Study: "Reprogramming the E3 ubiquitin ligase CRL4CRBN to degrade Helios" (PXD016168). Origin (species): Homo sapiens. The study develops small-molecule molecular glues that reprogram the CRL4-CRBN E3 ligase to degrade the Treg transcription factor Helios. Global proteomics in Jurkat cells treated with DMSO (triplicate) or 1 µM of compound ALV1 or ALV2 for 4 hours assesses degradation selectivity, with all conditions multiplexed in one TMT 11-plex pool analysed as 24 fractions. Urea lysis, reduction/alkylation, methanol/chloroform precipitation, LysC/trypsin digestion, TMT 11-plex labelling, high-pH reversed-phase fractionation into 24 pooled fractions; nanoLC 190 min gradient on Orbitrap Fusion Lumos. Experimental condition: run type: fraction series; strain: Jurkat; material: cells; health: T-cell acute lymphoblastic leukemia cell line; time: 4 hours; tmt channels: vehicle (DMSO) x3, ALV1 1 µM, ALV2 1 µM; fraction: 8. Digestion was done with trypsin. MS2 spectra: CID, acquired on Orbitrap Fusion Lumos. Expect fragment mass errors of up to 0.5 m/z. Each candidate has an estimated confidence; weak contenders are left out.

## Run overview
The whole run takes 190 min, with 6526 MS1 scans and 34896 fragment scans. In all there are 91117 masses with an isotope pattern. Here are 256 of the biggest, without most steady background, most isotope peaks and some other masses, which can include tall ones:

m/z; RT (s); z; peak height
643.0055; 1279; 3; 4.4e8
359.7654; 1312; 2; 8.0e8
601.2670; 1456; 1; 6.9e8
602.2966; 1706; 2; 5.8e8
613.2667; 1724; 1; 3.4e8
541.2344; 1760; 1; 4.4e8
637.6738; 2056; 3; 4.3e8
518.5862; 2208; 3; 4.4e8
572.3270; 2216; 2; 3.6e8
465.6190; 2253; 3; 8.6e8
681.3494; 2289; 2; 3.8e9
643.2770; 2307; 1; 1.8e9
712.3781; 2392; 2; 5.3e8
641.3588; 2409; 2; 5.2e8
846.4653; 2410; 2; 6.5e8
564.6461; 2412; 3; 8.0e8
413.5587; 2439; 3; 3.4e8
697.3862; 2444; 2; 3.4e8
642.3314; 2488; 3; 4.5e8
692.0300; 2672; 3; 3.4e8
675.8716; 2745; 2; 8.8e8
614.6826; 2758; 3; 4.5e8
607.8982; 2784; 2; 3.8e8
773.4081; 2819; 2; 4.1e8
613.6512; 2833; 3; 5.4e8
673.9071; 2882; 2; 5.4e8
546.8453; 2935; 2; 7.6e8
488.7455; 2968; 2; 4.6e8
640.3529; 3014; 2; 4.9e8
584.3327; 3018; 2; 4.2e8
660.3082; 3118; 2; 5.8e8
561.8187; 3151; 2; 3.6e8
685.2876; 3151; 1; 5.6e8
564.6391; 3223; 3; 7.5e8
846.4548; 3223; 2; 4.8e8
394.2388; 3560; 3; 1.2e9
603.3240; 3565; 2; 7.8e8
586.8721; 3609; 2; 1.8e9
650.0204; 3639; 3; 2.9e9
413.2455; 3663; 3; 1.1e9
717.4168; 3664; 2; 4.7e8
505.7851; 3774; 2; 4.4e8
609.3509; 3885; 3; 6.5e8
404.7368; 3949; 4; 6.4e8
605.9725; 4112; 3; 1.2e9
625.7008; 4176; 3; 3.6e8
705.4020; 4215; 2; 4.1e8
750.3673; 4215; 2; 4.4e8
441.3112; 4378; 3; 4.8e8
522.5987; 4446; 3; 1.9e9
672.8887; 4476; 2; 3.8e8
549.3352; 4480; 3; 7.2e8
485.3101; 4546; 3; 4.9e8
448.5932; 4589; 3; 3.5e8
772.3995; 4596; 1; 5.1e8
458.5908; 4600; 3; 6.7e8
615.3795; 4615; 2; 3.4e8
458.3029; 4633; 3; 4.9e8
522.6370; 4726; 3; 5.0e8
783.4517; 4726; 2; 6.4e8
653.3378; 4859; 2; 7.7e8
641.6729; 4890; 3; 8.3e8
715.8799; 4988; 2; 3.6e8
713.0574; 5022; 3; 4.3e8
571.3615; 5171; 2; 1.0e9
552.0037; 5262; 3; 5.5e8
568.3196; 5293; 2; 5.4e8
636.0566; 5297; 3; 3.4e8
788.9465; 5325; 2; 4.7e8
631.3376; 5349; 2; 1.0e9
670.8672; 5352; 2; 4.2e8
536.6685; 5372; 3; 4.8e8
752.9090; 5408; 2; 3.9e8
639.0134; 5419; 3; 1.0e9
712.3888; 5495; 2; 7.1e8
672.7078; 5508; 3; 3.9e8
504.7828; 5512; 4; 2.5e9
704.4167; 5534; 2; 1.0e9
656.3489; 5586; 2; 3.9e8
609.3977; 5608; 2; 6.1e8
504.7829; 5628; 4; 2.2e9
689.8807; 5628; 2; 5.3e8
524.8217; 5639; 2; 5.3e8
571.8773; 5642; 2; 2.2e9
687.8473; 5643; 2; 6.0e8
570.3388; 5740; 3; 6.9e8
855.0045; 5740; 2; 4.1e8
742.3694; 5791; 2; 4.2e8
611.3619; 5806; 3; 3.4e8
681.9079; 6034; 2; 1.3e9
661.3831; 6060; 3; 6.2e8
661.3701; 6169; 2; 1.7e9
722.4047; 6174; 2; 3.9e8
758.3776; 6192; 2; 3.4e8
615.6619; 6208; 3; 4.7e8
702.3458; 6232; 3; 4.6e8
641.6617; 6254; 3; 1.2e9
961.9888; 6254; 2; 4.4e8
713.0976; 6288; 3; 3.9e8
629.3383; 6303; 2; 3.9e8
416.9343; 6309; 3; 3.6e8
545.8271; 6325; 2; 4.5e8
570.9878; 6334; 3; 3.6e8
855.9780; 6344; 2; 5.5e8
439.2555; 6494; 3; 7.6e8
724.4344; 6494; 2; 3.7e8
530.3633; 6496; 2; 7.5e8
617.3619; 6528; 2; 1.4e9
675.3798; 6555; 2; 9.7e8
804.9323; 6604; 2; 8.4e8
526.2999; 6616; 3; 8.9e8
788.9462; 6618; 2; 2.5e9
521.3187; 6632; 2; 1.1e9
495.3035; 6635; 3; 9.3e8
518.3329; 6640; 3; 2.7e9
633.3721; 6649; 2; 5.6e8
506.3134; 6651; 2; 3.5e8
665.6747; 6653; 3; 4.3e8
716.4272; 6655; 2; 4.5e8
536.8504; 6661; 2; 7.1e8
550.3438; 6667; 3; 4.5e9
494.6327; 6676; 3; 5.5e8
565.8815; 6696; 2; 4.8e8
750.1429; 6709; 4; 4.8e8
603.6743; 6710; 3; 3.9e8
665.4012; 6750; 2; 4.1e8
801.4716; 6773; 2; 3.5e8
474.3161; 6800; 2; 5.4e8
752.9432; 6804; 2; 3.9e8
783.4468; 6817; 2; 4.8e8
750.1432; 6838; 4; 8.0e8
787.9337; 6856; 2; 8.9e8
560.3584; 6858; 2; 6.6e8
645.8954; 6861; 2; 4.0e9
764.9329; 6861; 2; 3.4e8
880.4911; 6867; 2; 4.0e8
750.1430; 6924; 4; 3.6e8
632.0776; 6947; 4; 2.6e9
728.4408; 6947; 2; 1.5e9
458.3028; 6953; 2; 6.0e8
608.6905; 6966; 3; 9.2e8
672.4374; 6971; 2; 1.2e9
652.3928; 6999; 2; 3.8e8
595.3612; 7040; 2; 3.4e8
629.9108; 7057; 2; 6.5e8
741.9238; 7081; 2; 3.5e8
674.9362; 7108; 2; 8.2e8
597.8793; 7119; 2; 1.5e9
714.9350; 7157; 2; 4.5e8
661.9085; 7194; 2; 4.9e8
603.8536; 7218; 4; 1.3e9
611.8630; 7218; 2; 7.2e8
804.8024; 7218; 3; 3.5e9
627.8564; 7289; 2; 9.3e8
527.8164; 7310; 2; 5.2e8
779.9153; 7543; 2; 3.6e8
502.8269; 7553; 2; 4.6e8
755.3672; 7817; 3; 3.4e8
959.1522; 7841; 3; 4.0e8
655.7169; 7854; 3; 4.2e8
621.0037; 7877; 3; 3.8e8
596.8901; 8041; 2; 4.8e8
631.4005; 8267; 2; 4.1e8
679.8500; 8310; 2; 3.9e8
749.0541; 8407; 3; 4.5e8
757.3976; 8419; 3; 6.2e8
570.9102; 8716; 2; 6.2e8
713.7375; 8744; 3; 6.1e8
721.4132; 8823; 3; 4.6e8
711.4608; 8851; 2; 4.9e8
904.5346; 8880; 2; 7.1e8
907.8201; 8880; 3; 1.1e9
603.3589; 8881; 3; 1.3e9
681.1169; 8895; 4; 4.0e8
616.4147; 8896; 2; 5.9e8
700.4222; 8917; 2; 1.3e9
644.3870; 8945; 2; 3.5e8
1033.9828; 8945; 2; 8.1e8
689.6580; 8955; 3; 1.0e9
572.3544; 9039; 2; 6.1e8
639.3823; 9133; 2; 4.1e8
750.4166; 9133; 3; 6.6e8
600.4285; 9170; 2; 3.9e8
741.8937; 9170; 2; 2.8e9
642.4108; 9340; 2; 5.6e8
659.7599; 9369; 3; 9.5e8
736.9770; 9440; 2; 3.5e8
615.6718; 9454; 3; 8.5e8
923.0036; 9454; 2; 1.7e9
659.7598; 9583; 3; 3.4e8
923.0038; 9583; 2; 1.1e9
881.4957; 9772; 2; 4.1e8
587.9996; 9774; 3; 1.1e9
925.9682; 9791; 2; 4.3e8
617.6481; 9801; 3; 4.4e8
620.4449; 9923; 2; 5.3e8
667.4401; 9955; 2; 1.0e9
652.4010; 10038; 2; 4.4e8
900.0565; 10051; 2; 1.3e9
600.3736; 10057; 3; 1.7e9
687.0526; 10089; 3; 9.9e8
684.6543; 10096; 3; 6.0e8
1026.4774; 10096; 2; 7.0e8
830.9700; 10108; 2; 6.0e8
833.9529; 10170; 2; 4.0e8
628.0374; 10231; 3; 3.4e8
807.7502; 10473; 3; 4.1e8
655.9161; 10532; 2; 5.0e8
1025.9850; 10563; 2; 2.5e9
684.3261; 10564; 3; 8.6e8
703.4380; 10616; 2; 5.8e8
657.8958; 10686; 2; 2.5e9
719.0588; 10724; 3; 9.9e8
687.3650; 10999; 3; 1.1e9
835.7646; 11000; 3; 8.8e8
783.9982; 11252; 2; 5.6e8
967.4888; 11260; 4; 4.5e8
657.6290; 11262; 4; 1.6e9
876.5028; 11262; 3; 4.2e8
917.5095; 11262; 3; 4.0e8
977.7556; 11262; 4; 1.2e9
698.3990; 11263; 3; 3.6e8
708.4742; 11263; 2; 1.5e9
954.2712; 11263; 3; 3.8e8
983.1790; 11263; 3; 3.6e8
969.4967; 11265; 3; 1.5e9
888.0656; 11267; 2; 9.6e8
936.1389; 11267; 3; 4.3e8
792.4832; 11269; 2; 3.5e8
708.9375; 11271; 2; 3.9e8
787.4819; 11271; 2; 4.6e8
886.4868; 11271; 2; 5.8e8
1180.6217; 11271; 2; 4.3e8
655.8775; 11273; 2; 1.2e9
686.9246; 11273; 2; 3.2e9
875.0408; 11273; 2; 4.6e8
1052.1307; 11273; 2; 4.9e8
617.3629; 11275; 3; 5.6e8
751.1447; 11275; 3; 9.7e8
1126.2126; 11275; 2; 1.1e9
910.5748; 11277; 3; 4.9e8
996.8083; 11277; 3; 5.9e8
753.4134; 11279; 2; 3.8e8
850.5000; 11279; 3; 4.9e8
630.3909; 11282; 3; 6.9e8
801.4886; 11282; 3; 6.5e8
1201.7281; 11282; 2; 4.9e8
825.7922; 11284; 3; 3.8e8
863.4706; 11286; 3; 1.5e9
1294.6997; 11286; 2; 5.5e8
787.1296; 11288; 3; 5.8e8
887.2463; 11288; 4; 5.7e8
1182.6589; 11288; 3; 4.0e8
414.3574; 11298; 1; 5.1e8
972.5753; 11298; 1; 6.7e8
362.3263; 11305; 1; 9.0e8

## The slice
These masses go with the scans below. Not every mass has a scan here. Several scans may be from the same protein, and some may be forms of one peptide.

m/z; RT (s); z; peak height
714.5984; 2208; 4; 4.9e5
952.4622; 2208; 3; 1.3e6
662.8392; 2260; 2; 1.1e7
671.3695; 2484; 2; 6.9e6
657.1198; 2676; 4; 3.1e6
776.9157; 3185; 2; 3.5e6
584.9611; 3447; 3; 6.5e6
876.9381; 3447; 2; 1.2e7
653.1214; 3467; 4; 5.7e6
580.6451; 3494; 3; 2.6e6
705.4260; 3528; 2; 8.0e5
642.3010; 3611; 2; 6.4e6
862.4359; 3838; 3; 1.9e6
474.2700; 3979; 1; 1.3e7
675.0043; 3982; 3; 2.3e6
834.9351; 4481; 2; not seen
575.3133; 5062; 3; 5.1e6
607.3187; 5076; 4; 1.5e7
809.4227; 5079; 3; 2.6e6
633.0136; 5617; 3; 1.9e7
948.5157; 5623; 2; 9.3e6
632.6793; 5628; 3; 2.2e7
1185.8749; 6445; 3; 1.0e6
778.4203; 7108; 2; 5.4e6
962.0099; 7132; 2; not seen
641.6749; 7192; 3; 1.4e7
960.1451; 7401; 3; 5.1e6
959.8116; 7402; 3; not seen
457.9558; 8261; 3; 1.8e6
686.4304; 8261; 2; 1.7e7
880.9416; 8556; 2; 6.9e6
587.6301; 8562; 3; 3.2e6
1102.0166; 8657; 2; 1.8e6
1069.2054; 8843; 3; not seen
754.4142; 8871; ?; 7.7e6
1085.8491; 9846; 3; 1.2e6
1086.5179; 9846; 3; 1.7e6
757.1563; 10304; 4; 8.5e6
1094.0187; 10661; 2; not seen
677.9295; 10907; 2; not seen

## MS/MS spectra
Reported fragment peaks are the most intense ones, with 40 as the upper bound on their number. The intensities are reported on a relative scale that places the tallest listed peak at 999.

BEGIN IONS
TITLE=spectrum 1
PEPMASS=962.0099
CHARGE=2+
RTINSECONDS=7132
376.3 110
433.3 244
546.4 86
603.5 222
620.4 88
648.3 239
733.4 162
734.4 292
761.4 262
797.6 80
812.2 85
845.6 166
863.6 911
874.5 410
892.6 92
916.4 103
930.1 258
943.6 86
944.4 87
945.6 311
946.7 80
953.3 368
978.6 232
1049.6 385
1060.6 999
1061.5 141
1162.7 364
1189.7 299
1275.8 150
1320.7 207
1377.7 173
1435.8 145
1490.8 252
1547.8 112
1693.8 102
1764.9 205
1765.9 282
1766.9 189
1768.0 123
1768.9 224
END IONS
Ranking:
1) [TMT6plex]-GNSC[Carbamidomethyl]ILADEMGLGK[TMT6plex]: 99%
From: Chromodomain-helicase-DNA-binding protein 1 (CHD1, O14646)
Matched peaks:
1060.6: b8
863.6: y6
874.5: b6
1049.6: y8
953.3: p-H2O^2
1162.7: y9
945.6: b7
1189.7: b9
734.4: y5
761.4: b5
1490.8: b12
433.3: y2
648.3: b4
978.6: y7
603.5: y4
1320.7: b10
1377.7: b11
845.6: y6-H2O
733.4: a5
1275.8: y10
1435.8: y11
1061.5: b8 isotope
1547.8: b13
376.3: y1
620.4: a4
546.4: y3
946.7: b7 isotope

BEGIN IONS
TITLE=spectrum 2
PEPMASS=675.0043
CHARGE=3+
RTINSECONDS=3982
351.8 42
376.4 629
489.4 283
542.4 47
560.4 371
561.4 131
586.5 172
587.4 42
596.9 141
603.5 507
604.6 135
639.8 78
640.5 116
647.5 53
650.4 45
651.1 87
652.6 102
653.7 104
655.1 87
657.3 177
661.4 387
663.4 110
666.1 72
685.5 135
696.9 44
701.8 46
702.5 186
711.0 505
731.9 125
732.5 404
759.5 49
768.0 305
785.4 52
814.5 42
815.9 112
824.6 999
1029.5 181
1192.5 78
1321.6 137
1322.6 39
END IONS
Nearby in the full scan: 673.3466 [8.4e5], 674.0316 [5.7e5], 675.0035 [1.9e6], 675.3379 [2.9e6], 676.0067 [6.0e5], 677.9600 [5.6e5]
Ranking:
1) HQYINEDEYEVNLK[TMT6plex]: 99%
From: Ubiquitin carboxyl-terminal hydrolase 7 (USP7, Q93009)
Matched peaks:
824.6: b13^2
376.4: y1
603.5: y3
711.0: b11^2
732.5: y10-H2O^2
661.4: b10^2
768.0: b12^2
489.4: y2
702.5: y4
1029.5: b8
586.5: y3-NH3
596.9: b9^2
1321.6: b10
685.5: y4-NH3
604.6: y3 isotope
1192.5: b9
785.4: b6
542.4: b4
701.8: b11-H2O^2
351.8: y4^2
814.5: y5-NH3
587.4: y3-NH3 isotope
1322.6: b10 isotope

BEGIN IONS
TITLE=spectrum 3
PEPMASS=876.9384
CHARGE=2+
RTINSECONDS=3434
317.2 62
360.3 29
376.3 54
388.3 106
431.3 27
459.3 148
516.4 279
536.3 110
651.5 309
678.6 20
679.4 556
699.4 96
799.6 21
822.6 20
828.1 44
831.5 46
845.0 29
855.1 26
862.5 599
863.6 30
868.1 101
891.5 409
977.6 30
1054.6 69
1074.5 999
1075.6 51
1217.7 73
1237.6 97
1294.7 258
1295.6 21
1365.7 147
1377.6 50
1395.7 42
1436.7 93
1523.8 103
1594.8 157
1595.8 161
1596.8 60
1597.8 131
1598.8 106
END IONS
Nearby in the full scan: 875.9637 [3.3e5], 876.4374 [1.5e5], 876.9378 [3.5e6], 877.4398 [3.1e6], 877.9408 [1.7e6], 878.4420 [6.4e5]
Ranking:
1) [TMT6plex]-SAAGYPDYYC[Carbamidomethyl]K[TMT6plex]: 99%
From: Chromodomain-helicase-DNA-binding protein 1 (CHD1, O14646)
Matched peaks:
1074.5: y6
862.5: y4
679.4: b5
891.5: b7
651.5: a5
516.4: b4
1294.7: y8
459.3: b3
1365.7: y9
536.3: y2
388.3: b2
868.1: p-H2O^2
1237.6: y7
699.4: y3
1436.7: y10
1217.7: b9
1054.6: b8
317.2: b1
376.3: y1
1075.6: y6 isotope
1377.6: b10
977.6: y5
360.3: a2
431.3: a3
1295.6: y8 isotope

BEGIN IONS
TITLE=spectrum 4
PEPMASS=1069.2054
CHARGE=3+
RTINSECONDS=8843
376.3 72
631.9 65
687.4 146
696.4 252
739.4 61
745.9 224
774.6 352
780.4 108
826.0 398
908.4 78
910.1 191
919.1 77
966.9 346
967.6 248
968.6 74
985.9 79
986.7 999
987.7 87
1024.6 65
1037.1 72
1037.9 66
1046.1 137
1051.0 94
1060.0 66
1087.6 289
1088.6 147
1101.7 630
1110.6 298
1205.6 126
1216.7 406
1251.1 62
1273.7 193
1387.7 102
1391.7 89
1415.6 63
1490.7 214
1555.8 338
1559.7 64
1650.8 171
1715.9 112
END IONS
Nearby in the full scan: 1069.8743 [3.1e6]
Ranking: unassigned

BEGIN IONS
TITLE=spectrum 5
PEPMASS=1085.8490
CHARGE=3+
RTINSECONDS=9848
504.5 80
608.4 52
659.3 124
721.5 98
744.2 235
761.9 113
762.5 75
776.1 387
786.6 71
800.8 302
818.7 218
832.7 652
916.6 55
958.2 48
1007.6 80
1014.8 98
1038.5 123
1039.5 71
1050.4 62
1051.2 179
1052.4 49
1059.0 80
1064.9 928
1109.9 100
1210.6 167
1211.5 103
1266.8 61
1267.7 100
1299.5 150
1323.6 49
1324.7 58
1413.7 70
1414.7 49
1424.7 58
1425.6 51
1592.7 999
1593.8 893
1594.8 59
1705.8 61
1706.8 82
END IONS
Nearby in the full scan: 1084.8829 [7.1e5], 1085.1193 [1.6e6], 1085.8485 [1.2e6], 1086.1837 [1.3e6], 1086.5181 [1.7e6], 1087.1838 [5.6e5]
Ranking:
1) [TMT6plex]-C[Carbamidomethyl]AFISQASATM[Oxidation]HLPATIGDYTDFYSSR: 99%
From: Fumarylacetoacetase (FAH, P16930)
Matched peaks:
1592.7: y14
1593.8: y14 isotope
832.7: b13^2
776.1: b12^2
1210.6: y10
1299.5: b22^2
659.3: y5
1038.5: y8
1211.5: y10 isotope
1109.9: b19^2
1014.8: b17-H2O^2
721.5: b4
1007.6: b7
504.5: b7^2
1039.5: y8 isotope
1413.7: b11
1705.8: y15
1266.8: b10
1424.7: y12
1324.7: y24^2
916.6: b15^2
608.4: b3
1425.6: y12 isotope
1323.6: y11
1414.7: b11 isotope
958.2: b16-H2O^2

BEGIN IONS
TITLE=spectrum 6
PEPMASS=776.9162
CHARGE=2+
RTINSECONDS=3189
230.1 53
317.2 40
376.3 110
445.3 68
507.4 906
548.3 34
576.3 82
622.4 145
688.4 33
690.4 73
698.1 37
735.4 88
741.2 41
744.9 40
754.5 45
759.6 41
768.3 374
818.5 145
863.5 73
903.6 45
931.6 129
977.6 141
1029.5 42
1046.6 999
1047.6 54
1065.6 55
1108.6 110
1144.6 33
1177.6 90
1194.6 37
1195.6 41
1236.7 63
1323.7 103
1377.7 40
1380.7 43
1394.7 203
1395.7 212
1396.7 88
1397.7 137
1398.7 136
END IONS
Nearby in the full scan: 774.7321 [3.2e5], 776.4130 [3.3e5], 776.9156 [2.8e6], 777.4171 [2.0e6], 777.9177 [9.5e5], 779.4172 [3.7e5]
Ranking:
1) [TMT6plex]-SQMNQIDMK[TMT6plex]: 99%
From: Zinc finger FYVE domain-containing protein 16 (ZFYVE16, Q7Z3T8)
Matched peaks:
1046.6: b7
507.4: y2
768.3: p-H2O^2
622.4: y3
818.5: b5
977.6: y6
931.6: b6
1108.6: y7
376.3: y1
1177.6: b8
735.4: y4
576.3: b3
690.4: b4
863.5: y5
445.3: b2
1236.7: y8
1047.6: b7 isotope
903.6: a6
1029.5: b7-NH3
317.2: b1
548.3: a3

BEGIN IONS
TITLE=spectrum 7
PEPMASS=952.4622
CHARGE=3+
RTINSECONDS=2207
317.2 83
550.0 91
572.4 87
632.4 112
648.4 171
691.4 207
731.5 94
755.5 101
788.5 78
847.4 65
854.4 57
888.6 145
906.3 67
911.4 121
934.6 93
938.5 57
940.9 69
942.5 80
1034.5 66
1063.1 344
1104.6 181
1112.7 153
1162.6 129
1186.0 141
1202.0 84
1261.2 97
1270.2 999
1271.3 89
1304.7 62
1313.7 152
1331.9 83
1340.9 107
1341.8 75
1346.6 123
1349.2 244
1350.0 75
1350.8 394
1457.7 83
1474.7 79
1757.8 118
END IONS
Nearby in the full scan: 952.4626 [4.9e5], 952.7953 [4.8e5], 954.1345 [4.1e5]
Ranking:
1) [TMT6plex]-SPAFVGPGRPGEQPSPC[Carbamidomethyl]QEGSQGGSR: 90%
From: Protein capicua homolog (CIC, Q96RK0)
Matched peaks:
1270.2: y25^2
1063.1: y21^2
691.4: b12^2
1104.6: b19^2
648.4: y7
1112.7: y22^2
1186.0: y23^2
1162.6: y11
1346.6: y13
1757.8: y17
632.4: b4
1340.9: b25^2
755.5: b13^2
1261.2: y25-H2O^2
731.5: b5
550.0: b9^2
1457.7: y14-NH3
317.2: b1
942.5: b8
1474.7: y14
788.5: b6
1034.5: y20^2

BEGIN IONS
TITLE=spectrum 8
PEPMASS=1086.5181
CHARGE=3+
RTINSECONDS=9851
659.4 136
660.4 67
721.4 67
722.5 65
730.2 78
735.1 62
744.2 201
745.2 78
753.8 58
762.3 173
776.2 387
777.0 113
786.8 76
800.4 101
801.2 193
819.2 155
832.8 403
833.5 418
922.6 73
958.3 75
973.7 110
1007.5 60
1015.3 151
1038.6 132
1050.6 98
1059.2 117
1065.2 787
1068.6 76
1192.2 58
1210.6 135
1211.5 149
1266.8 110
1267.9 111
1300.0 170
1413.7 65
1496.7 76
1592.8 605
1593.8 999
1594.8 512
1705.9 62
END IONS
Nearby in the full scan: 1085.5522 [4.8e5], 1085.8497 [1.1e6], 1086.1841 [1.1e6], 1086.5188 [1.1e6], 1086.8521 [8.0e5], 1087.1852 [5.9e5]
Ranking:
1) [TMT6plex]-C[Carbamidomethyl]AFISQASATM[Oxidation]HLPATIGDYTDFYSSR as its M+2 isotope: 90%
From: Fumarylacetoacetase (FAH, P16930)
Matched peaks:
1592.8: y14
832.8: b13^2
776.2: b12^2
659.4: y5
1210.6: y10
1038.6: y8
1266.8: b10
958.3: b16-H2O^2
721.4: b4
660.4: y5 isotope
1413.7: b11
1705.9: y15
1007.5: b7

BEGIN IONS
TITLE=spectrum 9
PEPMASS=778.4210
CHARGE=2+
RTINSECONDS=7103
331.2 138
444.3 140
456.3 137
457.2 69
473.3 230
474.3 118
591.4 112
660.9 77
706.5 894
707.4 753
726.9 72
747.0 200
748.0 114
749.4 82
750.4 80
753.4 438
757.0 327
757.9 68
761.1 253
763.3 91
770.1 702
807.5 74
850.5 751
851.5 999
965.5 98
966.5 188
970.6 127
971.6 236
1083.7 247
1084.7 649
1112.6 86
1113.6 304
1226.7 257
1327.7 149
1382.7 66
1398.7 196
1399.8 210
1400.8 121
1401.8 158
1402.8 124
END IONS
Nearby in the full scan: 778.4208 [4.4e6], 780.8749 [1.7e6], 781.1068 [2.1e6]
Ranking:
1) [TMT6plex]-TLFDTYLPNSR: 99%
From: Intermembrane lipid transfer protein VPS13B (VPS13B, Q7Z7G8)
Matched peaks:
706.5: b4
850.5: y7
1083.7: b7
473.3: y4
444.3: b2
331.2: b1
456.3: y4-NH3
970.6: b6
591.4: b3
965.5: y8
1112.6: y9
749.4: y6
807.5: b5

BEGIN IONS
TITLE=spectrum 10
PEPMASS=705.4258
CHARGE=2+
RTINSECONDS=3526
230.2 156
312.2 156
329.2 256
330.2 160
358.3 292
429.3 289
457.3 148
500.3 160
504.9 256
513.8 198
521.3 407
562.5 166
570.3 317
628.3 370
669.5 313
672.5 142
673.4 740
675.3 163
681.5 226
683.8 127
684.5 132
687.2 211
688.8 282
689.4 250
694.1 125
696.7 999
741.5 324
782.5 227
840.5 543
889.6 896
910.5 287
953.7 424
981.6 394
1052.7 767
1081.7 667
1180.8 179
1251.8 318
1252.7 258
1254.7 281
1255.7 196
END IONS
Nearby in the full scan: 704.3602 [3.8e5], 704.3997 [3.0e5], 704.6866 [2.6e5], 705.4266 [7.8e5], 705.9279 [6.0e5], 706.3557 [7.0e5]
Ranking:
1) [TMT6plex]-QAAQLVLQPGR: 99%
From: FHF complex subunit HOOK-interacting protein 1B (FHIP1B, Q8N612)
Matched peaks:
696.7: p-H2O^2
1052.7: y10
1081.7: b8
840.5: b6
953.7: b7
981.6: y9
628.3: b4
741.5: b5
570.3: y5
669.5: y6
358.3: b1
429.3: b2
910.5: y8
329.2: y3
782.5: y7
500.3: b3
312.2: y3-NH3
457.3: y4

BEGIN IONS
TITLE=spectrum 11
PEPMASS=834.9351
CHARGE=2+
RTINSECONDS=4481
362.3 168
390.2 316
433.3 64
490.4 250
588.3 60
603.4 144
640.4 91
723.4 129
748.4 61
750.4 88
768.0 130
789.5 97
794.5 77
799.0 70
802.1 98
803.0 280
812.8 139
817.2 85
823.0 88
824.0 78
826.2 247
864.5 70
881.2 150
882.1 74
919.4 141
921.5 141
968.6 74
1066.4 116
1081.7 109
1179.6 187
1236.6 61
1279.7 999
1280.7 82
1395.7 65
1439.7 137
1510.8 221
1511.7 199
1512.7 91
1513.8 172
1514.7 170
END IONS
Ranking:
1) [TMT6plex]-C[Carbamidomethyl]PTC[Carbamidomethyl]GNFLGGK[TMT6plex]: 99%
From: HMG domain-containing protein 3 (HMGXB3, Q12766)
Matched peaks:
1279.7: y10
390.2: b1
490.4: y3
826.2: p-H2O^2
1179.6: b8
362.3: a1
603.4: y4
919.4: b6
921.5: y7
1066.4: b7
1081.7: y8
640.4: y10^2
750.4: y5
1280.7: y10 isotope
864.5: y6
433.3: y2
748.4: b4
1236.6: b9
588.3: b3

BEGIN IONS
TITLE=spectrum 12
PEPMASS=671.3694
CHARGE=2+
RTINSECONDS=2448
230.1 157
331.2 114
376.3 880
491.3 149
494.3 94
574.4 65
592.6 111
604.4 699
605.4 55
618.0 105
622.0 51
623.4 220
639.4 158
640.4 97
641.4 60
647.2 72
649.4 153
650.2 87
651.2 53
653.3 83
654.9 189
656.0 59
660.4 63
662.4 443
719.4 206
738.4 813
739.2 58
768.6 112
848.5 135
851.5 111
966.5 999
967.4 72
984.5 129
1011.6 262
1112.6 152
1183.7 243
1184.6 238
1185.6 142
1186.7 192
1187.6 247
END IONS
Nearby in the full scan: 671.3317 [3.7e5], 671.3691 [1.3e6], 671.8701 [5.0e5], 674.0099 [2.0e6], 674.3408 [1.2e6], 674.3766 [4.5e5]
Ranking:
1) [TMT6plex]-TYEDIDK[TMT6plex]: 99%
From: Small ribosomal subunit protein mS22 (MRPS22, P82650)
Matched peaks:
966.5: b6
376.3: y1
738.4: b4
604.4: y3
662.4: p-H2O^2
1011.6: y6
623.4: b3
719.4: y4
491.3: y2
848.5: y5
331.2: b1
851.5: b5
494.3: b2
967.4: b6 isotope
739.2: b4 isotope

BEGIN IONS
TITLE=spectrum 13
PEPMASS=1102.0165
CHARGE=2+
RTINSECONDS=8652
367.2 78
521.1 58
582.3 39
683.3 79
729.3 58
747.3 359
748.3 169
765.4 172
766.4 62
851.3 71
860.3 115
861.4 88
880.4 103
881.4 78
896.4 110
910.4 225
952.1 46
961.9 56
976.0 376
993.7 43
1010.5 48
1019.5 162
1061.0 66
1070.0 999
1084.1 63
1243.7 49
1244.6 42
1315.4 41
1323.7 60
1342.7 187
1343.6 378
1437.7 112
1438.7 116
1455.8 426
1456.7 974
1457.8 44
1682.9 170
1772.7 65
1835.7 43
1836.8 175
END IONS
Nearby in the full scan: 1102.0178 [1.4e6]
Ranking:
1) [TMT6plex]-HPWDDISYVLPEHMSM[Oxidation] as its M+1 isotope: 80%
2) [TMT6plex]-HPWDDISYVLPEHM[Oxidation]SM as its M+1 isotope: 15%
From: ATP-citrate synthase (ACLY, P53396)
Matched peaks for the first candidate:
1455.8: b10
976.0: b14^2
747.3: y6
910.4: b13^2
1342.7: b9
765.4: b4
748.3: y6 isotope
1438.7: b10-NH3
860.3: y7
1437.7: y12
880.4: b5
367.2: b1
766.4: b4 isotope
729.3: y6-H2O
521.1: y4
1243.7: b8
1835.7: y15
1244.6: b8 isotope

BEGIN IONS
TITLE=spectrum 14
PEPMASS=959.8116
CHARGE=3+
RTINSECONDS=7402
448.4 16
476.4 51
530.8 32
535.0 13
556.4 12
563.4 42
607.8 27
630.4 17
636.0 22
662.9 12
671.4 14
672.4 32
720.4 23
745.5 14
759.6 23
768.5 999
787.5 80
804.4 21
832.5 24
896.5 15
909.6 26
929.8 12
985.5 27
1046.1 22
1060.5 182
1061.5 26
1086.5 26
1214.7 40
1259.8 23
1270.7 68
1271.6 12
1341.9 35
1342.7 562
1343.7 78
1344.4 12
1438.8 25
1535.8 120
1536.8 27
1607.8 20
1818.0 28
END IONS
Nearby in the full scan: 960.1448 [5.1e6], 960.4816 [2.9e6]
Ranking:
1) [TMT6plex]-NAAWDPTTGAQPPAPIPSMDAQAGQR: 90%
From: Zinc finger protein 688 (ZNF688, P0C7X2)
Matched peaks:
768.5: y15^2
1342.7: b11
1060.5: y10
1535.8: y15
787.5: b5
1343.7: b11 isotope
1270.7: y12
1214.7: b10
1341.9: y13
672.4: b4
530.8: y10^2
1818.0: b16
985.5: b7
607.8: b10^2
1086.5: b8
909.6: b16^2
1061.5: y10 isotope
1438.8: y14
832.5: y16^2
1259.8: b23^2
1046.1: y21^2
636.0: y12^2
804.4: b14^2
1607.8: b14
630.4: y6
745.5: y7
1271.6: y12 isotope

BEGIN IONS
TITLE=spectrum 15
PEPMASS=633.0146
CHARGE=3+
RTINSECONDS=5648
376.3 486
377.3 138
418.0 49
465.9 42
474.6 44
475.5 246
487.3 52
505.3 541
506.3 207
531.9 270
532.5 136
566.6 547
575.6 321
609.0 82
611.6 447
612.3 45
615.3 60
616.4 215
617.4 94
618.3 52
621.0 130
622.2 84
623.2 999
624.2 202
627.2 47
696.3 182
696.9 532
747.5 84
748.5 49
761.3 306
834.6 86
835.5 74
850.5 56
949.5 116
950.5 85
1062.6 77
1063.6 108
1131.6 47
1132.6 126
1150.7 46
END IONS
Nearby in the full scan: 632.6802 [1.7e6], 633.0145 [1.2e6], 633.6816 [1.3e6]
Ranking:
1) [TMT6plex]-TSSTDEVLSLEEK[TMT6plex] as its M+1 isotope: 99%
From: Isoform E47 of Transcription factor E2-alpha (TCF3, P15923-2)
Matched peaks:
623.2: b10-H2O^2
566.6: b9-H2O^2
505.3: y2 or b3
376.3: y1
575.6: b9^2
761.3: b12^2
531.9: b8^2
475.5: b7^2
616.4: y3-H2O
696.3: y10^2 or b11^2
377.3: y1 isotope
949.5: b7
834.6: y5
950.5: b7 isotope
747.5: y4
1062.6: b8
850.5: b6
418.0: y5^2
748.5: y4 isotope
1131.6: b9-H2O
474.6: y6^2

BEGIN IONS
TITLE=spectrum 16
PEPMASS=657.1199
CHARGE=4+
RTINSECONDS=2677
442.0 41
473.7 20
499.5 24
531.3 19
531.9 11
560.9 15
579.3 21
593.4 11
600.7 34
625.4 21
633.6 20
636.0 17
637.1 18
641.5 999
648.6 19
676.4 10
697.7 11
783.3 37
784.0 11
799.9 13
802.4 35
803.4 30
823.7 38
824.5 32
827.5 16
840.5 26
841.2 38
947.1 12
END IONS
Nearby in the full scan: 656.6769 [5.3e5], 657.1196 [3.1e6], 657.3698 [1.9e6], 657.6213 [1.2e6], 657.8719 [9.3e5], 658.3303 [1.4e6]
Ranking:
1) [TMT6plex]-M[Oxidation]K[TMT6plex]PDDSK[TMT6plex]PPVYGAC[Carbamidomethyl]K[TMT6plex]: 65%
From: Fumarylacetoacetase (FAH, P16930), if the peptide is right
Matched peaks:
783.3: y10^2
840.5: y11^2
473.7: b4^2

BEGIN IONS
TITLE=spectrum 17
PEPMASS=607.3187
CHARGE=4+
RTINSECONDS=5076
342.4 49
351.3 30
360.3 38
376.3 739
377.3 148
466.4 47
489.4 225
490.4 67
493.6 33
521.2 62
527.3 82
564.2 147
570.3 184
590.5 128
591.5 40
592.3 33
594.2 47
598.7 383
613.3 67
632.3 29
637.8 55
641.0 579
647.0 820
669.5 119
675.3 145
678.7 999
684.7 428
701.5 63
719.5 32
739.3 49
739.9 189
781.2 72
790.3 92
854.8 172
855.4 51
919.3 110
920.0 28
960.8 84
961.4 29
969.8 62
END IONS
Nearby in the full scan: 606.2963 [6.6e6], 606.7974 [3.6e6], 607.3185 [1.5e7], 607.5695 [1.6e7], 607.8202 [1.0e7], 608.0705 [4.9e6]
Ranking:
1) [TMT6plex]-GWSHIHNTWETEETLK[TMT6plex]: 99%
From: Chromodomain-helicase-DNA-binding protein 1 (CHD1, O14646)
Matched peaks:
647.0: b14^3
376.3: y1
684.7: b15^3
489.4: y2
570.3: b12^3
854.8: b12^2
377.3: y1 isotope
675.3: b9^2
590.5: y3
669.5: a4
919.3: b13^2
790.3: b11^2
527.3: b11^3
490.4: y2 isotope
701.5: y4-H2O
591.5: y3 isotope
360.3: y4^2
719.5: y4

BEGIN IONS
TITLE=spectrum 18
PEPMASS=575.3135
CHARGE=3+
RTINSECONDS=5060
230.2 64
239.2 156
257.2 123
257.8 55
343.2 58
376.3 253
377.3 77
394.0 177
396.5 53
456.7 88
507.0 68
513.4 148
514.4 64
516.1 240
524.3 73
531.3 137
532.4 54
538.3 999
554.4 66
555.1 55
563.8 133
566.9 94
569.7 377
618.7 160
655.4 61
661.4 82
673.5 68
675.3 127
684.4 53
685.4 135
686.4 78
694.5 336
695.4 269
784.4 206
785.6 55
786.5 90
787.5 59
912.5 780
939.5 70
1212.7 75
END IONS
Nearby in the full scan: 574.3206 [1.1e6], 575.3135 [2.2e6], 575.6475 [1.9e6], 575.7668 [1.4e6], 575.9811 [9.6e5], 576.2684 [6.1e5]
Ranking:
1) [TMT6plex]-AMVYPFTGDHK[TMT6plex]: 99%
From: ATP-citrate synthase (ACLY, P53396)
Matched peaks:
569.7: p-H2O^3
694.5: b4
376.3: y1
516.1: y7^2
394.0: y5^2
513.4: y2
531.3: b3
685.4: y4
675.3: b10^2
786.5: y5
686.4: y4 isotope
377.3: y1 isotope
507.0: y7-H2O^2
514.4: y2 isotope
787.5: y5 isotope
343.2: y4^2
532.4: b3 isotope
396.5: b5^2

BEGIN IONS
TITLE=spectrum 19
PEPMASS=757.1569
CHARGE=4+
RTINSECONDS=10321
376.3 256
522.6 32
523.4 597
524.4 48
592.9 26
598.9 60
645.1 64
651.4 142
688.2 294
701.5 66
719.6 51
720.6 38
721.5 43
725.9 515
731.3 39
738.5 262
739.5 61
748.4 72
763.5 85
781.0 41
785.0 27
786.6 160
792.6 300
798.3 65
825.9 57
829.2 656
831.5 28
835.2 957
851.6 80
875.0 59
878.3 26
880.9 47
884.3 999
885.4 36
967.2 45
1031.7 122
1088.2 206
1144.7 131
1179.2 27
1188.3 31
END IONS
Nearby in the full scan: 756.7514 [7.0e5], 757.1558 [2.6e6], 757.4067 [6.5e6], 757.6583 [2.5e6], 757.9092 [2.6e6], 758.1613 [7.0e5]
Ranking:
1) [TMT6plex]-RAETHENEPGPLTVGDELLSQFK[TMT6plex]: 99%
From: Chromodomain-helicase-DNA-binding protein 1 (CHD1, O14646)
Matched peaks:
884.3: b22^3
835.2: b21^3
523.4: y2
725.9: b18^3
792.6: b20^3
688.2: b17^3
738.5: y4
376.3: y1
1088.2: b18^2
651.4: y3
1144.7: b19^2
1031.7: b17^2
763.5: b19^3
851.6: y5
739.5: y4 isotope
598.9: b8^2
524.4: y2 isotope
967.2: b16^2
721.5: y4-NH3
1188.3: b20^2
831.5: b13^2
1179.2: b20-H2O^2

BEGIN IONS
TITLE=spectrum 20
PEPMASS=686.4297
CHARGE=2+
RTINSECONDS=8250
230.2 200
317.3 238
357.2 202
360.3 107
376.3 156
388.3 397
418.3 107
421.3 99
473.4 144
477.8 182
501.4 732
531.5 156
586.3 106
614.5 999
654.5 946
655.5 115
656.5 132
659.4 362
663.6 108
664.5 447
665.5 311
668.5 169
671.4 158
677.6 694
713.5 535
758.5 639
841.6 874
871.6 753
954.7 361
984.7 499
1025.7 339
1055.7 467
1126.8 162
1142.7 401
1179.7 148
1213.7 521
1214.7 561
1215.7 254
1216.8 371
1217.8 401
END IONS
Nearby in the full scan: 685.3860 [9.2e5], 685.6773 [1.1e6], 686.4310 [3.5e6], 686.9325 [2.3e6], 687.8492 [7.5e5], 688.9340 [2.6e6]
Ranking:
1) [TMT6plex]-SALLVQLATAR: 99%
From: tRNA-splicing endonuclease subunit Sen34 (TSEN34, Q9BSV6)
Matched peaks:
614.5: b4
841.6: b6
871.6: y8
501.4: b3
677.6: p-H2O^2
758.5: y7
713.5: b5
984.7: y9
1055.7: y10
388.3: b2
659.4: y6
954.7: b7
1025.7: b8
317.3: b1
1126.8: b9
531.5: y5
1179.7: b10-H2O
473.4: a3
418.3: y4
360.3: a2

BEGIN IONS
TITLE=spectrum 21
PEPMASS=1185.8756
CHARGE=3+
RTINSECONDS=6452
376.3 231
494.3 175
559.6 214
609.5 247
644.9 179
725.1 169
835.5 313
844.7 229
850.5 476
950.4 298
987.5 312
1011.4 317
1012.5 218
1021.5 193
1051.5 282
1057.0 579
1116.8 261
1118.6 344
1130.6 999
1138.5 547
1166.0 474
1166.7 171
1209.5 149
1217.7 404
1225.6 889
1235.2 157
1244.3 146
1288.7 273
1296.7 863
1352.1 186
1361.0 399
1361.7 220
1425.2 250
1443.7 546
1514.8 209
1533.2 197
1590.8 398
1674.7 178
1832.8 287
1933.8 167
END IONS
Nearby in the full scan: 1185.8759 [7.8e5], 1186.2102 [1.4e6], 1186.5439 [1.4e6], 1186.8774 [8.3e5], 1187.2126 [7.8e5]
Ranking:
1) [TMT6plex]-LSESGFHMVAC[Carbamidomethyl]SSTGTC[Carbamidomethyl]AFASSTDQSEDK[TMT6plex]: 99%
From: BTB/POZ domain-containing protein KCTD12 (KCTD12, Q96CX2)
Matched peaks:
1130.6: b19^2
1225.6: y9
1296.7: y10
1057.0: b18^2
1138.5: y8
1443.7: y11
850.5: b6
1166.0: b20^2
1217.7: b9
1361.0: b24^2
1590.8: b28^2
1118.6: b8
1011.4: y17^2
835.5: y5
987.5: b7
950.4: y6
1832.8: y15
1051.5: y7
1288.7: b10
1425.2: b25^2
609.5: b9^2
376.3: y1
1514.8: y12
1533.2: b27^2
1021.5: b17^2
1352.1: b24-H2O^2
644.9: b10^2
1674.7: y13
494.3: b7^2
725.1: b11^2
1933.8: y16
1209.5: b21^2
1244.3: b22-H2O^2

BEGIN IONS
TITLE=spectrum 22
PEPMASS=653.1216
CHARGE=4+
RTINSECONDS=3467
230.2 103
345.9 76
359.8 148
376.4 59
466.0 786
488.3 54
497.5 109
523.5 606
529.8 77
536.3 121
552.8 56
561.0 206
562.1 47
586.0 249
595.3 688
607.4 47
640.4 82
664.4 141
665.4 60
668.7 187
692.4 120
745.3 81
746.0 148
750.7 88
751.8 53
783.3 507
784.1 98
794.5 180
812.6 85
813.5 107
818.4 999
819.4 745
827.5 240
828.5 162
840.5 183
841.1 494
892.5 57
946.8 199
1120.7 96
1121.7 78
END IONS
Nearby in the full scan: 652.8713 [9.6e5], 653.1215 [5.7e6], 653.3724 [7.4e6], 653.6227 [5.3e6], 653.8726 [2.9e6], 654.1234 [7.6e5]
Ranking:
1) [TMT6plex]-MK[TMT6plex]PDDSK[TMT6plex]PPVYGAC[Carbamidomethyl]K[TMT6plex]: 99%
From: Fumarylacetoacetase (FAH, P16930)
Matched peaks:
466.0: b4^2
595.3: b10^3
523.5: b5^2
783.3: y10^2
827.5: y5
561.0: y8^2 or y11^3
946.8: y13^2
668.7: b12^3
840.5: y11^2
828.5: y5 isotope
359.8: b2^2
664.4: y4
536.3: y2
692.4: b13^3
497.5: b7^3
1120.7: y8
750.7: y14^3
1121.7: y8 isotope
529.8: b8^3
665.4: y4 isotope
376.4: y1
607.4: y3

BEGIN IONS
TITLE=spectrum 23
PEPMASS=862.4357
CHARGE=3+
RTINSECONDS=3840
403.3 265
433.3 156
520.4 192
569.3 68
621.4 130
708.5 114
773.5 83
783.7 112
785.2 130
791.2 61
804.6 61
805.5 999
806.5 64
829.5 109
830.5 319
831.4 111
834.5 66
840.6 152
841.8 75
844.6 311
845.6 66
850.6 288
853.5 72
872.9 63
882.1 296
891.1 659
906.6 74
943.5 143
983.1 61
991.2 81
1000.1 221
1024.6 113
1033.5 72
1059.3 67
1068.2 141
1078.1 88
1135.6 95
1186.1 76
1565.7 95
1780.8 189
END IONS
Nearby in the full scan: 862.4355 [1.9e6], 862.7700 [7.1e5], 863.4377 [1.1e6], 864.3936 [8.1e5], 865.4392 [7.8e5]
Ranking:
1) TLTDGVLDINHEQENTPSTSGK[TMT6plex]: 99%
From: Liprin-alpha-1 (PPFIA1, Q13136)
Matched peaks:
805.5: y6
891.1: b16^2
882.1: b16-H2O^2
403.3: a4 or y6^2
1000.1: y16^2
520.4: y3
1780.8: b16
433.3: y2
840.6: b15^2
943.5: y15^2
1068.2: b20-H2O^2
621.4: y4
708.5: y5
1024.6: b10-H2O or b19-H2O^2
783.7: b14^2
829.5: y13^2
1565.7: b14
1135.6: y19^2
1078.1: y18^2
991.2: y16-H2O^2
1186.1: y20^2
906.6: y7
1033.5: b19^2
569.3: b6-H2O
806.5: y6 isotope
983.1: b18^2
791.2: y20^3

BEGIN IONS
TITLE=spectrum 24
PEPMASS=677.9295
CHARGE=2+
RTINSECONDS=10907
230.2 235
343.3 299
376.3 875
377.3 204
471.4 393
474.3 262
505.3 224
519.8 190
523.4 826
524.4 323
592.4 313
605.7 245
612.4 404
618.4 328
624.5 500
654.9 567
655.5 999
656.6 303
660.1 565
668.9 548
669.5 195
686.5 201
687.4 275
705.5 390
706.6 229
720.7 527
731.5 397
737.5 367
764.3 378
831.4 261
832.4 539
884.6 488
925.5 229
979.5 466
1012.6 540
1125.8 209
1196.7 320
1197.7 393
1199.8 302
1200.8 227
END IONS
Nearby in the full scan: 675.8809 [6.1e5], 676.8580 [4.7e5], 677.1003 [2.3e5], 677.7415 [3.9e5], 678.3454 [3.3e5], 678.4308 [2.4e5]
Ranking:
1) [TMT6plex]-LQFLTFK[TMT6plex]: 99%
From: Zinc finger protein 280B (ZNF280B, Q86YH2)
Matched peaks:
376.3: y1
523.4: y2
668.9: p-H2O^2
1012.6: y6
832.4: b5
624.5: y3
884.6: y5
979.5: b6
731.5: b4
471.4: b2
737.5: y4
618.4: b3
524.4: y2 isotope
343.3: b1
505.3: y2-H2O
377.3: y1 isotope

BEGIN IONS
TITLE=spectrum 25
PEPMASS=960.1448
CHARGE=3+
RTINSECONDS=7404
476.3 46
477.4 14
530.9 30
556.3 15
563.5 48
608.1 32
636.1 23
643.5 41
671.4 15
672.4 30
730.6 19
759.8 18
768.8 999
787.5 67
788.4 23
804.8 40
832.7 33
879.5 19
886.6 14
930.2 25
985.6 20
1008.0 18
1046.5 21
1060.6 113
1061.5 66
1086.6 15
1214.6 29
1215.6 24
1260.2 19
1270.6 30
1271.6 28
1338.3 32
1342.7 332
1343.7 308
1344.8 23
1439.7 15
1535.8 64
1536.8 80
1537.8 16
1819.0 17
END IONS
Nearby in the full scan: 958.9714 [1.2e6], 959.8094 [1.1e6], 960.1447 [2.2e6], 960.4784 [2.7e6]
Ranking:
1) [TMT6plex]-NAAWDPTTGAQPPAPIPSMDAQAGQR as its M+1 isotope: 85%
2) [TMT6plex]-NAAWDPTTGAQ[Deamidated]PPAPIPSMDAQAGQR: 5%
From: Zinc finger protein 688 (ZNF688, P0C7X2)
Matched peaks for the first candidate:
768.8: b13^2 or y15^2
1342.7: b11
1343.7: b11 isotope
1060.6: y10
1536.8: b13
787.5: b5
1061.5: y10 isotope
1535.8: y15
832.7: y16^2
672.4: b4
530.9: y10^2
1270.6: y12
1214.6: b10
1271.6: y12 isotope
1215.6: b10 isotope
788.4: b5 isotope
636.1: y12^2
985.6: b7
1537.8: b13 isotope
1086.6: b8
1439.7: b12

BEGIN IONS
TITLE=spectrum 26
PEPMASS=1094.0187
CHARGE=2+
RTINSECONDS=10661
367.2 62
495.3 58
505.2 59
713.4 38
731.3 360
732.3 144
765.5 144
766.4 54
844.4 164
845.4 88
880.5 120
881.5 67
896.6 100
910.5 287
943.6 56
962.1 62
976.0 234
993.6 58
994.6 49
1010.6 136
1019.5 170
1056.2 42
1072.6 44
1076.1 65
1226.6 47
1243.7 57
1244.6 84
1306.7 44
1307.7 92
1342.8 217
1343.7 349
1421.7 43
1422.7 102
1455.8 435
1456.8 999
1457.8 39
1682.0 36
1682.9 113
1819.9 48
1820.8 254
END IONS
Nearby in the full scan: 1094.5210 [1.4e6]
Ranking:
1) [TMT6plex]-HPWDDISYVLPEHMSM as its M+1 isotope: 99%
From: ATP-citrate synthase (ACLY, P53396)
Matched peaks:
1455.8: b10
731.3: y6
910.5: y15^2
1342.8: b9
844.4: y7
732.3: y6 isotope
765.5: b4
880.5: b5
845.4: y7 isotope
881.5: b5 isotope
367.2: b1
505.2: y4
993.6: b6
1243.7: b8
943.6: y8
766.4: b4 isotope
1819.9: y15
1226.6: b8-NH3
1306.7: y11
1421.7: y12
713.4: y6-H2O
1682.0: b12

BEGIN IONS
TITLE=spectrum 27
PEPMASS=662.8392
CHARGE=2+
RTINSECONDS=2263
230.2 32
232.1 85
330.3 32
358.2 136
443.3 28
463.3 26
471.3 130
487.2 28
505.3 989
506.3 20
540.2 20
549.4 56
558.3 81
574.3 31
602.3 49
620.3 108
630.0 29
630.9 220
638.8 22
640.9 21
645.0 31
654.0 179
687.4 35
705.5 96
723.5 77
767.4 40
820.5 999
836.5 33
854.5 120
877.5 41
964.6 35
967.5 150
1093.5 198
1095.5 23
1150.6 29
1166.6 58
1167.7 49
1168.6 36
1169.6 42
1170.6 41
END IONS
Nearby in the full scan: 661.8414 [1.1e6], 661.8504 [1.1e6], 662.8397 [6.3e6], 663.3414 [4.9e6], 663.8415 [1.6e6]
Ranking:
1) [TMT6plex]-QISFN[Deamidated]GSEGR: 99%
From: Chromodomain-helicase-DNA-binding protein 1 (CHD1, O14646)
Matched peaks:
820.5: b5
505.3: y5
1093.5: b8
654.0: p-H2O^2
967.5: y9
358.2: b1
471.3: b2
854.5: y8
620.3: y6
705.5: b4
232.1: y2
558.3: b3
602.3: y6-H2O
877.5: b6
767.4: y7
964.6: b7
687.4: b4-H2O
836.5: y8-H2O
330.3: a1
1150.6: b9
487.2: y5-H2O
443.3: a2
506.3: y5 isotope

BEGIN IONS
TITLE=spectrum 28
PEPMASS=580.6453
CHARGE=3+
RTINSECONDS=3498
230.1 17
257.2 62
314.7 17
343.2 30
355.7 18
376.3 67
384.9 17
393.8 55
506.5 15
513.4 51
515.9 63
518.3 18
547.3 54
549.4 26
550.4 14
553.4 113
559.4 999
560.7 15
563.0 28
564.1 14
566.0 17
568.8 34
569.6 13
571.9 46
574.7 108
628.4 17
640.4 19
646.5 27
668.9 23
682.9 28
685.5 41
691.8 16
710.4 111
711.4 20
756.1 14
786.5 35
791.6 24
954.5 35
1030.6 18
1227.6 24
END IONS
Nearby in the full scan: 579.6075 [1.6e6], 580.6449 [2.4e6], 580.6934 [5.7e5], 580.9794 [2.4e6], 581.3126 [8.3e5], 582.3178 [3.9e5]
Against scan 18, the neutral mass is about 16.00 Da heavier. Recurring here: that scan's y1, y2, y4, y4^2, y5, y5^2 and y7^2. Moved by the same mass, divided by the ion's charge: scan 18's b3 to 547.3, b4 to 710.4, b10^2 to 682.9.
Ranking:
1) [TMT6plex]-AM[Oxidation]VYPFTGDHK[TMT6plex]: 99%
From: ATP-citrate synthase (ACLY, P53396)
Matched peaks:
710.4: b4
574.7: p-H2O^3
376.3: y1
515.9: y7^2
393.8: y5^2
547.3: b3
513.4: y2
685.5: y4
954.5: b6
786.5: y5
343.2: y4^2
682.9: b10^2
1227.6: b9
711.4: b4 isotope
1030.6: y7
628.4: y3

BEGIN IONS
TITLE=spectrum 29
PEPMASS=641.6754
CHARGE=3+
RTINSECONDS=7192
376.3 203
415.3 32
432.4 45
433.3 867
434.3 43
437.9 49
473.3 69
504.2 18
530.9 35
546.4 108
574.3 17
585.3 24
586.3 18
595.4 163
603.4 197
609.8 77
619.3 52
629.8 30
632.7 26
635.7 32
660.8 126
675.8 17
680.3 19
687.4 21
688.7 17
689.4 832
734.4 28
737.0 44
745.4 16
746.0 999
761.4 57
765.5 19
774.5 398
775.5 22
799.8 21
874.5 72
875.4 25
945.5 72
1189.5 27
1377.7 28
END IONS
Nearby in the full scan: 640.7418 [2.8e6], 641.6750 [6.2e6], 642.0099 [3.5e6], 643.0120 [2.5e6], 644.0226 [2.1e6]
Same neutral mass as scan 1, in a different charge state. The peaks in common include that scan's b7, b9, b11, y1, y2, y3, y4 and y5.
Ranking:
1) [TMT6plex]-GNSC[Carbamidomethyl]ILADEMGLGK[TMT6plex]: 99%
From: Chromodomain-helicase-DNA-binding protein 1 (CHD1, O14646)
Matched peaks:
746.0: b12^2
433.3: y2
689.4: b11^2
774.5: b13^2
376.3: y1
603.4: y4
595.4: b9^2
660.8: b10^2
546.4: y3
945.5: b7
874.5: b6
473.3: b7^2
761.4: b5
432.4: y6^2
737.0: b12-H2O^2
434.3: y2 isotope
530.9: b8^2
635.7: p-H2O^3
415.3: y2-H2O
734.4: y5
1377.7: b11
1189.5: b9
875.4: b6 isotope

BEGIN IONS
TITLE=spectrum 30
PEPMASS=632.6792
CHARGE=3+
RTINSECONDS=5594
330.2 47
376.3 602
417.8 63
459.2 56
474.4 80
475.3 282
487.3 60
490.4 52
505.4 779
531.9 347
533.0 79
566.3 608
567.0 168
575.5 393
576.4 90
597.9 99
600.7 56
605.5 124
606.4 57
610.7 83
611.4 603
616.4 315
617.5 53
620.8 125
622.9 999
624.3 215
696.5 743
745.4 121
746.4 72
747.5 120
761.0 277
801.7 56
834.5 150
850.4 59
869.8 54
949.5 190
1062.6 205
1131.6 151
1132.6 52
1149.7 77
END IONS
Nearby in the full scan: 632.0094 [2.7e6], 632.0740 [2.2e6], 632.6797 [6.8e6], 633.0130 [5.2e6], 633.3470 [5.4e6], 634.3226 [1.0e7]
Ranking:
1) [TMT6plex]-TSSTDEVLSLEEK[TMT6plex]: 99%
From: Isoform E47 of Transcription factor E2-alpha (TCF3, P15923-2)
Matched peaks:
622.9: b10-H2O^2
505.4: y2
696.5: y10^2 or b11^2
566.3: b9-H2O^2
376.3: y1
575.5: b9^2
531.9: b8^2
616.4: y3-H2O
475.3: b7^2
761.0: b12^2
1062.6: b8
949.5: b7
1131.6: b9-H2O
834.5: y5
747.5: y4
474.4: y6^2
1149.7: b9
417.8: y5^2
850.4: b6
606.4: b4
1132.6: b9-H2O isotope

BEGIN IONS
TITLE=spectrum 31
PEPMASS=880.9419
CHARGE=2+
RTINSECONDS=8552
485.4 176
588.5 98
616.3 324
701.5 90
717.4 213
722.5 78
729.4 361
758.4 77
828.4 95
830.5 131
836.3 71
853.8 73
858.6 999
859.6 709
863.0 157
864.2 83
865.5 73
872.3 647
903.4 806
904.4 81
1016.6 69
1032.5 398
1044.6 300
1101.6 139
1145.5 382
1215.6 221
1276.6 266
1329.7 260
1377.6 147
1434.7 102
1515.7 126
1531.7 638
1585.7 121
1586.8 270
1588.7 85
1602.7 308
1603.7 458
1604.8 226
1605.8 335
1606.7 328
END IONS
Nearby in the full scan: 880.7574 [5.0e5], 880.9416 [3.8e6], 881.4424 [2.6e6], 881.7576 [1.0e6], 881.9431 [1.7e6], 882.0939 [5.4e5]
Ranking:
1) [TMT6plex]-PGTMIEWGNNWAR: 99%
From: Protein NipSnap homolog 1 (NIPSNAP1, Q9BPW8)
Matched peaks:
858.6: b6
903.4: y7
859.6: b6 isotope
872.3: p-H2O^2
1032.5: y8
1145.5: y9
729.4: b5
616.3: b4
1044.6: b7
1586.8: b12
1276.6: y10
1329.7: b10
1215.6: b9
717.4: y6
485.4: b3
1377.6: y11
1101.6: b8
830.5: a6
1515.7: b11
1434.7: y12
588.5: a4
701.5: a5
904.4: y7 isotope
1016.6: a7

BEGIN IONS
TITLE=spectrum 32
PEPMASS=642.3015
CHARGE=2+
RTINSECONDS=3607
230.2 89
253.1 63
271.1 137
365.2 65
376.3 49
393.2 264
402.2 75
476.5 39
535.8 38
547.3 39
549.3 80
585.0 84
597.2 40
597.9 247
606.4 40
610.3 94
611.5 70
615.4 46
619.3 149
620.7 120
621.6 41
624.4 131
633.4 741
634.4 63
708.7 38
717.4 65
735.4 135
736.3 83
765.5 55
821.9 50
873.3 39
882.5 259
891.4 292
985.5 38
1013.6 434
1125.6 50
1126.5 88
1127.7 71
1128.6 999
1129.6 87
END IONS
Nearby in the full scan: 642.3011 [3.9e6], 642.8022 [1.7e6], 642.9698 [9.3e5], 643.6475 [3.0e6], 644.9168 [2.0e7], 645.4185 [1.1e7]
Ranking:
1) [TMT6plex]-YPGSTFMDH: 99%
From: ATP-citrate synthase (ACLY, P53396)
Matched peaks:
1128.6: b8
633.4: p-H2O^2
1013.6: b7
891.4: y8
393.2: b1
882.5: b6
271.1: y2
735.4: b5
1129.6: b8 isotope
736.3: b5 isotope
549.3: y4
402.2: y3
365.2: a1
717.4: b5-H2O
253.1: y2-H2O
606.4: a4
547.3: b3
873.3: y8-H2O
985.5: a7

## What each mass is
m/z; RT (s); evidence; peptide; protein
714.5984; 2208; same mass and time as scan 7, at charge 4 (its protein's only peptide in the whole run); [TMT6plex]-SPAFVGPGRPGEQPSPC[Carbamidomethyl]QEGSQGGSR; CIC (rests on one peptide)
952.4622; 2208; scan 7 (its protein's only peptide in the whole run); [TMT6plex]-SPAFVGPGRPGEQPSPC[Carbamidomethyl]QEGSQGGSR; CIC (rests on one peptide)
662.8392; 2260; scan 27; [TMT6plex]-QISFN[Deamidated]GSEGR; CHD1
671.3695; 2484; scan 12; [TMT6plex]-TYEDIDK[TMT6plex]; MRPS22
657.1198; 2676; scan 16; [TMT6plex]-M[Oxidation]K[TMT6plex]PDDSK[TMT6plex]PPVYGAC[Carbamidomethyl]K[TMT6plex] (uncertain); FAH, if the peptide is right
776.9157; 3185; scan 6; [TMT6plex]-SQMNQIDMK[TMT6plex]; ZFYVE16
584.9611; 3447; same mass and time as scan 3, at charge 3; [TMT6plex]-SAAGYPDYYC[Carbamidomethyl]K[TMT6plex]; CHD1
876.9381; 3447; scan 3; [TMT6plex]-SAAGYPDYYC[Carbamidomethyl]K[TMT6plex]; CHD1
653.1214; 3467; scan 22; [TMT6plex]-MK[TMT6plex]PDDSK[TMT6plex]PPVYGAC[Carbamidomethyl]K[TMT6plex]; FAH
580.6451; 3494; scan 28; [TMT6plex]-AM[Oxidation]VYPFTGDHK[TMT6plex]; ACLY
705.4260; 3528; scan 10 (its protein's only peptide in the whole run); [TMT6plex]-QAAQLVLQPGR; FHIP1B (rests on one peptide)
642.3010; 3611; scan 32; [TMT6plex]-YPGSTFMDH; ACLY
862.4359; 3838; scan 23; TLTDGVLDINHEQENTPSTSGK[TMT6plex]; PPFIA1
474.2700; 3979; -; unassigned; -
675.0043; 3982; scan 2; HQYINEDEYEVNLK[TMT6plex]; USP7
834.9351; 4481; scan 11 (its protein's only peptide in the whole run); [TMT6plex]-C[Carbamidomethyl]PTC[Carbamidomethyl]GNFLGGK[TMT6plex]; HMGXB3 (rests on one peptide)
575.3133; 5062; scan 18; [TMT6plex]-AMVYPFTGDHK[TMT6plex]; ACLY
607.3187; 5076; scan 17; [TMT6plex]-GWSHIHNTWETEETLK[TMT6plex]; CHD1
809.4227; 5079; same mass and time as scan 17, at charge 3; [TMT6plex]-GWSHIHNTWETEETLK[TMT6plex]; CHD1
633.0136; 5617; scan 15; [TMT6plex]-TSSTDEVLSLEEK[TMT6plex] as its M+1 isotope; TCF3
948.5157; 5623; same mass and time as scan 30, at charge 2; [TMT6plex]-TSSTDEVLSLEEK[TMT6plex]; TCF3
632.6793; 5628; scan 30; [TMT6plex]-TSSTDEVLSLEEK[TMT6plex]; TCF3
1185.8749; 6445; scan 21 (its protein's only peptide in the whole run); [TMT6plex]-LSESGFHMVAC[Carbamidomethyl]SSTGTC[Carbamidomethyl]AFASSTDQSEDK[TMT6plex]; KCTD12 (rests on one peptide)
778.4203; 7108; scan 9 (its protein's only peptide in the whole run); [TMT6plex]-TLFDTYLPNSR; VPS13B (rests on one peptide)
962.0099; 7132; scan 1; [TMT6plex]-GNSC[Carbamidomethyl]ILADEMGLGK[TMT6plex]; CHD1
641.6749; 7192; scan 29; [TMT6plex]-GNSC[Carbamidomethyl]ILADEMGLGK[TMT6plex]; CHD1
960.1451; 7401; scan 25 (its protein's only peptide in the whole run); [TMT6plex]-NAAWDPTTGAQPPAPIPSMDAQAGQR as its M+1 isotope; ZNF688 (rests on one peptide)
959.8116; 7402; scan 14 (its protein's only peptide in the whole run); [TMT6plex]-NAAWDPTTGAQPPAPIPSMDAQAGQR; ZNF688 (rests on one peptide)
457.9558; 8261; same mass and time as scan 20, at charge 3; [TMT6plex]-SALLVQLATAR; TSEN34
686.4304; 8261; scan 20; [TMT6plex]-SALLVQLATAR; TSEN34
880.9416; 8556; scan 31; [TMT6plex]-PGTMIEWGNNWAR; NIPSNAP1
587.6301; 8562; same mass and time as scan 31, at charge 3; [TMT6plex]-PGTMIEWGNNWAR; NIPSNAP1
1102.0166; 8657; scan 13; [TMT6plex]-HPWDDISYVLPEHMSM[Oxidation] as its M+1 isotope (site uncertain); ACLY
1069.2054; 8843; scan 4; unassigned; -
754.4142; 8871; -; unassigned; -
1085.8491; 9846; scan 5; [TMT6plex]-C[Carbamidomethyl]AFISQASATM[Oxidation]HLPATIGDYTDFYSSR; FAH
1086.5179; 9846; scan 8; [TMT6plex]-C[Carbamidomethyl]AFISQASATM[Oxidation]HLPATIGDYTDFYSSR as its M+2 isotope; FAH
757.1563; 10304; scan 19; [TMT6plex]-RAETHENEPGPLTVGDELLSQFK[TMT6plex]; CHD1
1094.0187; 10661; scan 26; [TMT6plex]-HPWDDISYVLPEHMSM as its M+1 isotope; ACLY
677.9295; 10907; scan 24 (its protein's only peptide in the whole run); [TMT6plex]-LQFLTFK[TMT6plex]; ZNF280B (rests on one peptide)

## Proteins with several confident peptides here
- Scans 1, 3, 17, 19, 27 and 29: 5 peptides of Chromodomain-helicase-DNA-binding protein 1 (CHD1, O14646). These scans cover residues 324-339, 402-412, 499-512, 998-1020 and 1079-1088 of its 1710 residues.
- Scans 5, 8 and 22: 2 peptides of Fumarylacetoacetase (FAH, P16930). These scans cover residues 105-131 and 180-194 of its 419 residues. Scan 16 may belong here too.
- Scans 13, 18, 26, 28 and 32: 3 peptides of ATP-citrate synthase (ACLY, P53396). These scans cover residues 528-538, 692-700 and 1086-1101 of its 1101 residues.